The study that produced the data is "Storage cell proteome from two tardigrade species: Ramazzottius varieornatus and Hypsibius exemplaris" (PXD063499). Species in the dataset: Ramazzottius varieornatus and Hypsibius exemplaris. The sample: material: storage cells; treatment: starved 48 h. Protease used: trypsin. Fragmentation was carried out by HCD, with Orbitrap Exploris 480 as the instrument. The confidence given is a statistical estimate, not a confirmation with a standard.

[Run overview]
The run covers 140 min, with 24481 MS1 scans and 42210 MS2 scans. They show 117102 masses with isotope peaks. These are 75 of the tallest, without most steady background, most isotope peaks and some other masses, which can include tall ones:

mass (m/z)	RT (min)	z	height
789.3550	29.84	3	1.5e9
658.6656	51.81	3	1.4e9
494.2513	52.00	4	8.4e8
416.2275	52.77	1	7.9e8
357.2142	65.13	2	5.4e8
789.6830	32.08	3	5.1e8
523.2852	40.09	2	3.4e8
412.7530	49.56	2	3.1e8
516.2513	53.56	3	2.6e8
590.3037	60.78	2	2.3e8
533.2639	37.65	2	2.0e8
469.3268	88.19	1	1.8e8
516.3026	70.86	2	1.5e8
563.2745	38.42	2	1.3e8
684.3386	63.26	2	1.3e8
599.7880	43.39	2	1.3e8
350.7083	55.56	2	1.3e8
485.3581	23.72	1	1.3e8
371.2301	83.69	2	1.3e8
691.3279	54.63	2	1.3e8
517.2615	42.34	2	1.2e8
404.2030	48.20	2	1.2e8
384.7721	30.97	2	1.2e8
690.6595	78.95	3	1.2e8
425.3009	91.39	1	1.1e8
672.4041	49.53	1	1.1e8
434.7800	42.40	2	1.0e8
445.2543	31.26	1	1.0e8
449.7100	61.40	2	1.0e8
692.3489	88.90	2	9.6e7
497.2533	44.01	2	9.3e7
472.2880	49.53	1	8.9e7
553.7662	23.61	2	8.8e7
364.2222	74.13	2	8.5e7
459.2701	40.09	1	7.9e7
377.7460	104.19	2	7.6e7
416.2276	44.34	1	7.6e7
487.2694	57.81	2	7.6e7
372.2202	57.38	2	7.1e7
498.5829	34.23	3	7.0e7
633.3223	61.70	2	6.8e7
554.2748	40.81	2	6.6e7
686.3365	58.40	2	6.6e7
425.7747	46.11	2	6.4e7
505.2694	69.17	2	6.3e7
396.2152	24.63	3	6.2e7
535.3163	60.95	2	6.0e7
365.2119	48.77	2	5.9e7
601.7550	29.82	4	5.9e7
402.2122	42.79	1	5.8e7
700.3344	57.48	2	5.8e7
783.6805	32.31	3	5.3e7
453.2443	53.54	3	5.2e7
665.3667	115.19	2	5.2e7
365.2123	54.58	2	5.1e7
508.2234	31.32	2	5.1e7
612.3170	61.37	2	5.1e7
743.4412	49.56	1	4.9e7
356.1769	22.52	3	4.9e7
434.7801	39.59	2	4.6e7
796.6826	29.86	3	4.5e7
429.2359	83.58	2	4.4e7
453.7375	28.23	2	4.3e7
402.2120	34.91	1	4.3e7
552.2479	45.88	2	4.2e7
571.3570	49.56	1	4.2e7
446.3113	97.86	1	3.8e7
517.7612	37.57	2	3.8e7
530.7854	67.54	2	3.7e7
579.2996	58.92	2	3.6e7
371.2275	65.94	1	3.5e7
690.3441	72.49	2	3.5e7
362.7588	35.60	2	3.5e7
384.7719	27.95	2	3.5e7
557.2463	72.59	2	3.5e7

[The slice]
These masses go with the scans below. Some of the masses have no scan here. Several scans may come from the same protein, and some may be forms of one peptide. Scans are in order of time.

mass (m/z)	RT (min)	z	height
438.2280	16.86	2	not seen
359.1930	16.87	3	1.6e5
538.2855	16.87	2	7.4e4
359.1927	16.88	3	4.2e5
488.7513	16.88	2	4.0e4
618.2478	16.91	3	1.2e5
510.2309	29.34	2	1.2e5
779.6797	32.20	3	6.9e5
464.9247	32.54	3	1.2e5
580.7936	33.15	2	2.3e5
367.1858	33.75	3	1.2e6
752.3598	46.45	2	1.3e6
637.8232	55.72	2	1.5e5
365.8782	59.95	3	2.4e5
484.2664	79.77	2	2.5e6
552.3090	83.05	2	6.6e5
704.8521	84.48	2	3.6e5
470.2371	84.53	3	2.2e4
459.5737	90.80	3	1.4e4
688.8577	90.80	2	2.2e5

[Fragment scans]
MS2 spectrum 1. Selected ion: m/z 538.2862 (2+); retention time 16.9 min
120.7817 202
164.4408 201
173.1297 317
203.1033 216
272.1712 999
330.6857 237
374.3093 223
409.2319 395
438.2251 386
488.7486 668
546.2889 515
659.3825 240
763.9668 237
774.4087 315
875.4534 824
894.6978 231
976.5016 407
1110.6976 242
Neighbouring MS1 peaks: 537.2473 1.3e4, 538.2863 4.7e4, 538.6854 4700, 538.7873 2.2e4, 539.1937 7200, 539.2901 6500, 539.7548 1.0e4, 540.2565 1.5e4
Interpreted peaks: 272.1712 [y2 +PR], 409.2319 [y3 +H], 546.2889 [y4 +H], 659.3825 [y5 +L], 774.4087 [y6 +D], 875.4534 [y7 +T], 438.2251 [y7^2+], 976.5016 [y8 +T], 488.7486 [y8^2+], 173.1297 [a2], 203.1033 [int. TT]
Ranked matches:
  VTTDLHHPR, very high, 99%

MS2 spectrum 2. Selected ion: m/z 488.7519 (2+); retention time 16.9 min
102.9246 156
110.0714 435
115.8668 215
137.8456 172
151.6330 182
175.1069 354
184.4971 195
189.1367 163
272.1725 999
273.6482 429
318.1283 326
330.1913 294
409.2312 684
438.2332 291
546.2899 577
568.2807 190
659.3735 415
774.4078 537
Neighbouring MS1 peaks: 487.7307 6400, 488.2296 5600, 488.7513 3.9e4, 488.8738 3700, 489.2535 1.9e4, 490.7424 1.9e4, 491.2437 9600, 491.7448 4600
Against scan 1, this peptide measures about 99.07 Da lighter. The two peak together, so the shorter may have broken off the longer in the ion source. Recurring here: scan 1's y2, y3, y4, y5, y6 and y7^2+.
Interpreted peaks: 272.1725 [y2 +PR], 409.2312 [y3 +H], 546.2899 [y4 +H], 273.6482 [y4^2+], 659.3735 [y5 +L], 330.1913 [y5^2+], 774.4078 [y6 +D], 438.2332 [y7^2+ +T], 318.1283 [b3 +TTD], 568.2807 [b5 +LH], 175.1069 [a2], 110.0714 [imm. H]
Ranked matches:
  TTDLHHPR, very high, 99%

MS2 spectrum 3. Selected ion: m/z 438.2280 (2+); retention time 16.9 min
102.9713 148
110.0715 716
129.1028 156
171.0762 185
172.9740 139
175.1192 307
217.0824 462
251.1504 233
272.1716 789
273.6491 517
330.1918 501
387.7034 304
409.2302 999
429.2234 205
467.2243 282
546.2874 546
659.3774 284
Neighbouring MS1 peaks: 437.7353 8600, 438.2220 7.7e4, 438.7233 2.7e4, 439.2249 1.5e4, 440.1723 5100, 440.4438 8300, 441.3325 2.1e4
Against scan 2, this peptide measures about 101.05 Da lighter. The peaks in common include scan 2's y2, y3, y4, y4^2+, y5 and y5^2+. Moved by the same mass, divided by the ion's charge: that scan's b3 to 217.0824 (b2 here), b5 to 467.2243 (b4 here), y7^2+ to 387.7034 (y6^2+ here).
Interpreted peaks: 175.1192 [y1 +R], 272.1716 [y2 +P], 409.2302 [y3 +H], 546.2874 [y4 +H], 273.6491 [y4^2+], 659.3774 [y5 +L], 330.1918 [y5^2+], 387.7034 [y6^2+ +D], 217.0824 [b2 +TD], 467.2243 [b4 +LH], 429.2234 [precursor-18^2+], 251.1504 [int. LH], 110.0715 [imm. H]
Ranked matches:
  TDLHHPR, very high, 99%

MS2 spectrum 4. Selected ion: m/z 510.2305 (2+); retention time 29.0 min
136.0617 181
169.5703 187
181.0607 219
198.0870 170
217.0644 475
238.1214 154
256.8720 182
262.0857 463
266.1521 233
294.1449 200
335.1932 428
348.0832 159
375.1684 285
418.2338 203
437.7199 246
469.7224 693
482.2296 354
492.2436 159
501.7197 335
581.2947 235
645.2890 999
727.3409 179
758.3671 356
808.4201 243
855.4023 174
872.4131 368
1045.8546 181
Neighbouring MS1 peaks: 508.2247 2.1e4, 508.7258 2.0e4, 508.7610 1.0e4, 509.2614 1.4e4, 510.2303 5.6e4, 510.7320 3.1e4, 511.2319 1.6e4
Interpreted peaks: 335.1932 [y3 +STK], 482.2296 [y4 +M[Oxidation]], 645.2890 [y5 +Y], 758.3671 [y6 +L], 872.4131 [y7 +N], 262.0857 [b2 +M[Oxidation]N], 375.1684 [b3 +L], 581.2947 [y5-64], 808.4201 [y7-64], 855.4023 [y7-17], 198.0870 [b2-64], 501.7197 [precursor-17^2+]
Ranked matches:
  M[Oxidation]NLYM[Oxidation]STK, very high, 99%

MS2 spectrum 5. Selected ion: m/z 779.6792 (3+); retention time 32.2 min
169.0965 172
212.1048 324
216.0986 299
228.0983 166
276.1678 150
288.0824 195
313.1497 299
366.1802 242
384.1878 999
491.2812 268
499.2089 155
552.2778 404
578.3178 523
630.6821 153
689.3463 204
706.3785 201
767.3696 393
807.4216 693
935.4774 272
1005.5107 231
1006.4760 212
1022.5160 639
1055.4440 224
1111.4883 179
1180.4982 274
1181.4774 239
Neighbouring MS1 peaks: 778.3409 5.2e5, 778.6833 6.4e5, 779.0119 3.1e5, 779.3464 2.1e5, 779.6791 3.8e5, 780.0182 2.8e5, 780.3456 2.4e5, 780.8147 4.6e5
Interpreted peaks: no ion series assigned
Ranked matches: no peptide assigned

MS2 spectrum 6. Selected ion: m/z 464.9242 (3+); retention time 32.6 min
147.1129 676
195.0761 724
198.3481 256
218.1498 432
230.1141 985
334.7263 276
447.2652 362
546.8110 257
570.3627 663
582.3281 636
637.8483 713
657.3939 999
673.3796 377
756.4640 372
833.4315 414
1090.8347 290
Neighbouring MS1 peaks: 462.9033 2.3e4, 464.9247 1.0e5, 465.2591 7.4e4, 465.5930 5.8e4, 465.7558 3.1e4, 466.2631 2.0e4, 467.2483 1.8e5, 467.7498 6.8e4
Interpreted peaks: 147.1129 [y1 +K], 218.1498 [y2 +A], 570.3627 [y6], 657.3939 [y7 +S], 756.4640 [y8 +V], 447.2652 [y9^2+ +H], 546.8110 [y11^2+ +AQ], 582.3281 [y12^2+ +A], 230.1141 [b2 +TQ], 637.8483 [y13-17^2+]
Ranked matches:
  TQAAQHVSPAALAK, very high, 99%

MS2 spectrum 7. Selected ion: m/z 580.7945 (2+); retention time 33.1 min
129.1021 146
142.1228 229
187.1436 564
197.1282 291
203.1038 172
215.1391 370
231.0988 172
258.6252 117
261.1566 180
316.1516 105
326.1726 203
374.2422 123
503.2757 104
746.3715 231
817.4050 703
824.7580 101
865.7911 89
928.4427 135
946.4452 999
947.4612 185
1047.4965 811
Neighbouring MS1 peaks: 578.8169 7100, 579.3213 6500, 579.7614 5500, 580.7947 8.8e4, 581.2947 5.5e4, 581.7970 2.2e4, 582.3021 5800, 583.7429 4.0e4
Interpreted peaks: 261.1566 [y2 +NK], 374.2422 [y3 +L], 503.2757 [y4 +E], 746.3715 [y6 +NE], 817.4050 [y7 +A], 946.4452 [y8 +E], 1047.4965 [y9 +T], 215.1391 [b2 +IT], 129.1021 [y1-18], 928.4427 [y8-18], 197.1282 [b2-18], 326.1726 [b3-18], 187.1436 [a2], 203.1038 [int. TE-28], 231.0988 [int. TE]
Ranked matches:
  ITEANEELNK, very high, 99%

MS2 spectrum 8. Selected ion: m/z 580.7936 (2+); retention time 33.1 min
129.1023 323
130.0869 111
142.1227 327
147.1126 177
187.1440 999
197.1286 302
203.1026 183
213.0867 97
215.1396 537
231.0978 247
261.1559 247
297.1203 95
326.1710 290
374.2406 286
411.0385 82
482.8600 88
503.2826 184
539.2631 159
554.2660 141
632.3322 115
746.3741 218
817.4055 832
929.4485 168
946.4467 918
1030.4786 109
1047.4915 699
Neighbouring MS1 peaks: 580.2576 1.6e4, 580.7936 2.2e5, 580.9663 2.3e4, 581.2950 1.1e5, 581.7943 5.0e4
The same precursor as scan 7 and at about the same time. Shared peaks include scan 7's b2, y2, y3, y4, y6, y7, y8 and y9.
Interpreted peaks: 147.1126 [y1 +K], 261.1559 [y2 +N], 374.2406 [y3 +L], 503.2826 [y4 +E], 632.3322 [y5 +E], 746.3741 [y6 +N], 817.4055 [y7 +A], 946.4467 [y8 +E], 1047.4915 [y9 +T], 215.1396 [b2 +IT], 129.1023 [y1-18], 130.0869 [y1-17], 1030.4786 [y9-17], 197.1286 [b2-18], 326.1710 [b3-18], 187.1440 [a2], 203.1026 [int. TE-28], 213.0867 [int. TE-18], 231.0978 [int. TE]
Ranked matches:
  ITEANEELNK, very high, 99%

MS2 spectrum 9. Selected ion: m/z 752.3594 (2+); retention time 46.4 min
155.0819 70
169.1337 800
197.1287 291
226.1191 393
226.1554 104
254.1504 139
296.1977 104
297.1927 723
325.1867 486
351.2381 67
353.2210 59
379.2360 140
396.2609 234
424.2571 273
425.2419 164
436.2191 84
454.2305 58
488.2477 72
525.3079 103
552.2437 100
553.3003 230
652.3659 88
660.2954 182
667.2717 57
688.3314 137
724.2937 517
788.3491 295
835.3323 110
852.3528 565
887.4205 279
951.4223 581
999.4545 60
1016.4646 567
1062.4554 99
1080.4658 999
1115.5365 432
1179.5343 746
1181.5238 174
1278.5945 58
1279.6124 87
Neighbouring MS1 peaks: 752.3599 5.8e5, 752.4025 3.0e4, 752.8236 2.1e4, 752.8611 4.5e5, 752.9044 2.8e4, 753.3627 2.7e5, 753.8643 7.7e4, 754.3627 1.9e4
Interpreted peaks: 552.2437 [y4], 667.2717 [y5 +D], 724.2937 [y6 +G], 852.3528 [y7 +Q], 951.4223 [y8 +V], 1080.4658 [y9 +E], 1179.5343 [y10 +V], 1278.5945 [y11 +V], 688.3314 [y12^2+ +P], 226.1191 [b3 +AGP], 325.1867 [b4 +V], 424.2571 [b5 +V], 553.3003 [b6 +E], 652.3659 [b7 +V], 488.2477 [y4-64], 660.2954 [y6-64], 788.3491 [y7-64], 835.3323 [y7-17], 887.4205 [y8-64], 1016.4646 [y9-64], 1062.4554 [y9-18], 1115.5365 [y10-64], 297.1927 [a4], 396.2609 [a5], 525.3079 [a6], 155.0819 [int. GP], 169.1337 [int. PV-28], 197.1287 [int. PV], 254.1504 [int. GPV], 296.1977 [int. PVV], 353.2210 [int. GPVV], 425.2419 [int. PVVE]
Ranked matches:
  AGPVVEVQGDEM[Oxidation]TR, very high, 99%

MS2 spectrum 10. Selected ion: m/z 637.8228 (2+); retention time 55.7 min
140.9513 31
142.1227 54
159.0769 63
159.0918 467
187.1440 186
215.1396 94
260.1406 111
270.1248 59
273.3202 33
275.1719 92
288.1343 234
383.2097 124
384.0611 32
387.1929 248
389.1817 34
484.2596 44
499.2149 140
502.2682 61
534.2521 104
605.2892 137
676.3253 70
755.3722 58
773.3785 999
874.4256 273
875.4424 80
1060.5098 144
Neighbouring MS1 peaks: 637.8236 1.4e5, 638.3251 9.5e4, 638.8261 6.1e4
Interpreted peaks: 275.1719 [y2 +QK], 534.2521 [y5 +GSD], 605.2892 [y6 +A], 676.3253 [y7 +A], 773.3785 [y8 +P], 387.1929 [y8^2+], 874.4256 [y9 +T], 1060.5098 [y10 +W], 215.1396 [b2 +LT], 502.2682 [b4 +WT], 755.3722 [y8-18], 383.2097 [b3-18], 484.2596 [b4-18], 187.1440 [a2], 260.1406 [int. TW-28], 270.1248 [int. TW-18], 288.1343 [int. TW], 389.1817 [int. TWT], 499.2149 [int. PAAGSD], 159.0918 [imm. W]
Ranked matches:
  LTWTPAAGSDQK, very high, 99%

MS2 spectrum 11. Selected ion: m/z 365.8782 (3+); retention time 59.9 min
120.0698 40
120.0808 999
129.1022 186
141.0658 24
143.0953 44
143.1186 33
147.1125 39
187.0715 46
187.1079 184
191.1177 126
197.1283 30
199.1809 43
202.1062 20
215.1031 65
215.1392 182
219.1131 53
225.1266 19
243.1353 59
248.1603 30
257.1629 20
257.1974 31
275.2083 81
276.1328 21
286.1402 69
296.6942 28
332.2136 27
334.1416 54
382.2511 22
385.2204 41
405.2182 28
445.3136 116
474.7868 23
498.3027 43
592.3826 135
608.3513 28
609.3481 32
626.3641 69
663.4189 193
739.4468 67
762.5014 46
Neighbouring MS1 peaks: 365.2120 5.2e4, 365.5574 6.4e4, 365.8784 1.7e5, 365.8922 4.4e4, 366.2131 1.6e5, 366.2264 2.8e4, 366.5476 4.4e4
Interpreted peaks: 147.1125 [y1 +K], 275.2083 [y2 +K], 445.3136 [y4 +GI], 592.3826 [y5 +F], 296.6942 [y5^2+], 663.4189 [y6 +A], 332.2136 [y6^2+], 219.1131 [b2 +FA], 334.1416 [b3 +D], 129.1022 [y1-18], 257.1974 [y2-18], 191.1177 [a2], 187.0715 [int. AD], 187.1079 [int. DV-28], 215.1031 [int. DV], 276.1328 [int. AFG], 286.1402 [int. ADV], 120.0808 [imm. F]
Ranked matches:
  FADVAFGIKK, very high, 99%

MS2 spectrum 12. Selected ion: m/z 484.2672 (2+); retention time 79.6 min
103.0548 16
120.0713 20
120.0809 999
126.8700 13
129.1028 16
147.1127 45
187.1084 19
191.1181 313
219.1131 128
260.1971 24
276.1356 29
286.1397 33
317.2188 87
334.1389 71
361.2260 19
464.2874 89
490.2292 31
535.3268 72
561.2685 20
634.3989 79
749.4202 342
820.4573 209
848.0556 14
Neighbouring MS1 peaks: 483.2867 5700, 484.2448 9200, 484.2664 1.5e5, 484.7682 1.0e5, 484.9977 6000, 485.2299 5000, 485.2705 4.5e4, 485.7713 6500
Compared with scan 11, the neutral mass is about 128.09 Da lighter. Recurring here: that scan's b2, b3 and y1. Shifted by that mass: that scan's y4 to 317.2188 (y3 here), y5 to 464.2874 (y4 here), y6 to 535.3268 (y5 here).
Interpreted peaks: 147.1127 [y1 +K], 260.1971 [y2 +I], 317.2188 [y3 +G], 464.2874 [y4 +F], 535.3268 [y5 +A], 634.3989 [y6 +V], 749.4202 [y7 +D], 820.4573 [y8 +A], 219.1131 [b2 +FA], 334.1389 [b3 +D], 129.1028 [y1-18], 191.1181 [a2], 276.1356 [int. AFG], 286.1397 [int. ADV], 120.0809 [imm. F]
Ranked matches:
  FADVAFGIK, very high, 99%

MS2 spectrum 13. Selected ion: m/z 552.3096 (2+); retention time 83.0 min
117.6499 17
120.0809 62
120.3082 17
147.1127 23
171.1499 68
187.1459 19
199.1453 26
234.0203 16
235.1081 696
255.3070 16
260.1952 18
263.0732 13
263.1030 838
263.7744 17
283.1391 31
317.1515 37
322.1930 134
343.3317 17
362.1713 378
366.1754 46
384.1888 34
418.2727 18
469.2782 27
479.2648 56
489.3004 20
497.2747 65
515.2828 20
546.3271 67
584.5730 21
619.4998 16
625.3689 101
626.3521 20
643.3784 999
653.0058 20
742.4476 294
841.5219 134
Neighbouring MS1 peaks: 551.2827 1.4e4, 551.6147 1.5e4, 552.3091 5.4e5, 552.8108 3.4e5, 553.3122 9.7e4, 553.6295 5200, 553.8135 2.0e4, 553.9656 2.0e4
Interpreted peaks: 147.1127 [y1 +K], 260.1952 [y2 +L], 418.2727 [y4 +GT], 489.3004 [y5 +A], 546.3271 [y6 +G], 643.3784 [y7 +P], 322.1930 [y7^2+], 742.4476 [y8 +V], 841.5219 [y9 +V], 263.1030 [b2 +DF], 362.1713 [b3 +V], 625.3689 [y7-18], 626.3521 [y7-17], 235.1081 [a2], 171.1499 [int. VV-28], 199.1453 [int. VV], 283.1391 [int. PGAG], 384.1888 [int. PGAGT], 497.2747 [int. PGAGTL], 120.0809 [imm. F]
Ranked matches:
  DFVVPGAGTLK, very high, 99%

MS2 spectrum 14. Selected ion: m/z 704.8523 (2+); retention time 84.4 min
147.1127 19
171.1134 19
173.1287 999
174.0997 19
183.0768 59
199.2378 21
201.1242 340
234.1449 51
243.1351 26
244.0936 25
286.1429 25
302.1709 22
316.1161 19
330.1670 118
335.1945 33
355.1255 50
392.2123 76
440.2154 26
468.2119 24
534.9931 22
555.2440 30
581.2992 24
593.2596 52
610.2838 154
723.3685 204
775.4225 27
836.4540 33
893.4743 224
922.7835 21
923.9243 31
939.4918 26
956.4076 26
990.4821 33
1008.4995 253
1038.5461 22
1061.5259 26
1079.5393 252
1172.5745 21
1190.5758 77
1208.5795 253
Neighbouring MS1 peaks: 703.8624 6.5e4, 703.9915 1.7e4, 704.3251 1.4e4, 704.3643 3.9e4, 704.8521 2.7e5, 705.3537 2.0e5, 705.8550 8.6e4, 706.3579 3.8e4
Interpreted peaks: 147.1127 [y1 +K], 234.1449 [y2 +S], 335.1945 [y3 +T], 392.2123 [y4 +G], 610.2838 [y5 +W[Dioxidation]], 723.3685 [y6 +L], 836.4540 [y7 +L], 893.4743 [y8 +G], 1008.4995 [y9 +D], 1079.5393 [y10 +A], 1208.5795 [y11 +E], 201.1242 [b2 +SI], 330.1670 [b3 +E], 593.2596 [y5-17], 990.4821 [y9-18], 1061.5259 [y10-18], 1190.5758 [y11-18], 555.2440 [b6-18], 173.1287 [a2], 302.1709 [a3], 171.1134 [int. GL], 243.1351 [int. IE], 244.0936 [int. ADG], 286.1429 [int. DGL], 316.1161 [int. EAD]
Ranked matches:
  SIEADGLLW[Dioxidation]GTSK, high, 90%

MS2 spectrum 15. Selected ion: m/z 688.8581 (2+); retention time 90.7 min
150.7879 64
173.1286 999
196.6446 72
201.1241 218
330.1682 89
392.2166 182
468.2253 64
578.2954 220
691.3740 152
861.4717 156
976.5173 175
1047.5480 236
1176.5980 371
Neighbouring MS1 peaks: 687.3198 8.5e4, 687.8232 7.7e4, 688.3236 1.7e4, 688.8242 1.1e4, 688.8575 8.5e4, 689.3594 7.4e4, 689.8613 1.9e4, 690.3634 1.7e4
Relative to scan 14, the neutral mass is about 31.99 Da lighter. Recurring here: scan 14's b2, b3 and y4. Shifted by that mass: scan 14's y5 to 578.2954, y6 to 691.3740, y8 to 861.4717, y9 to 976.5173, y10 to 1047.5480.
Interpreted peaks: 392.2166 [y4], 578.2954 [y5 +W], 691.3740 [y6 +L], 861.4717 [y8 +GL], 976.5173 [y9 +D], 1047.5480 [y10 +A], 1176.5980 [y11 +E], 201.1241 [b2 +SI], 330.1682 [b3 +E], 173.1286 [a2]
Ranked matches:
  SIEADGLLWGTSK, very high, 99%

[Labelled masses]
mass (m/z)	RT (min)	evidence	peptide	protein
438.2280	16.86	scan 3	TDLHHPR	60S ribosomal protein L18a (A0A9X6RLA5)
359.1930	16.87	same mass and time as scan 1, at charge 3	VTTDLHHPR	60S ribosomal protein L18a (A0A9X6RLA5)
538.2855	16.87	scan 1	VTTDLHHPR	60S ribosomal protein L18a (A0A9X6RLA5)
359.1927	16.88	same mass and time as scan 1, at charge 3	VTTDLHHPR	60S ribosomal protein L18a (A0A9X6RLA5)
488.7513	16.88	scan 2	TTDLHHPR	60S ribosomal protein L18a (A0A9X6RLA5)
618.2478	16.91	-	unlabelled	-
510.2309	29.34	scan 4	M[Oxidation]NLYM[Oxidation]STK	Isocitrate dehydrogenase [NADP] (A0A1W0XD63)
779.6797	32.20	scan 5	unlabelled	-
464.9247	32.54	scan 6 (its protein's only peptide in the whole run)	TQAAQHVSPAALAK	Eukaryotic translation initiation factor 4E-binding protein 1 (A0A1W0X4E4) (rests on one peptide)
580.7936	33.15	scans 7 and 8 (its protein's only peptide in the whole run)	ITEANEELNK	ADP-ribosylation factor 2 (A0A9X6NHS3) (rests on one peptide)
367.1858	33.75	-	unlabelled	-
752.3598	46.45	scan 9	AGPVVEVQGDEM[Oxidation]TR	Isocitrate dehydrogenase [NADP] (A0A1W0XD63)
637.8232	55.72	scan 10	LTWTPAAGSDQK	Isocitrate dehydrogenase [NADP] (A0A1W0XD63)
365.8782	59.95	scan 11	FADVAFGIKK	Elongation factor 1-delta (A0A1W0WFA5)
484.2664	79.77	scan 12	FADVAFGIK	Elongation factor 1-delta (A0A1W0WFA5)
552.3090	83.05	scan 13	DFVVPGAGTLK	Isocitrate dehydrogenase [NADP] (A0A1W0XD63)
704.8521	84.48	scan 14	SIEADGLLW[Dioxidation]GTSK	Elongation factor 1-delta (A0A1W0WFA5)
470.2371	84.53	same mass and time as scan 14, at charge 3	SIEADGLLW[Dioxidation]GTSK	Elongation factor 1-delta (A0A1W0WFA5)
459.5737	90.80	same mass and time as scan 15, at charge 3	SIEADGLLWGTSK	Elongation factor 1-delta (A0A1W0WFA5)
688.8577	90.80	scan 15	SIEADGLLWGTSK	Elongation factor 1-delta (A0A1W0WFA5)

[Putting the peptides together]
- Scans 1, 2 and 3: 3 peptides of 60S ribosomal protein L18a (BV898_16465, A0A9X6RLA5). These scans cover residues 158-166 of its 178 residues.
- Scans 4, 9, 10 and 13: 4 peptides of Isocitrate dehydrogenase [NADP] (BV898_01102, A0A1W0XD63). These scans cover residues 49-62, 185-207 and 248-255 of its 455 residues.
- Scans 11, 12, 14 and 15: 3 peptides of Elongation factor 1-delta (BV898_11892, A0A1W0WFA5). These scans cover residues 380-402 of its 441 residues.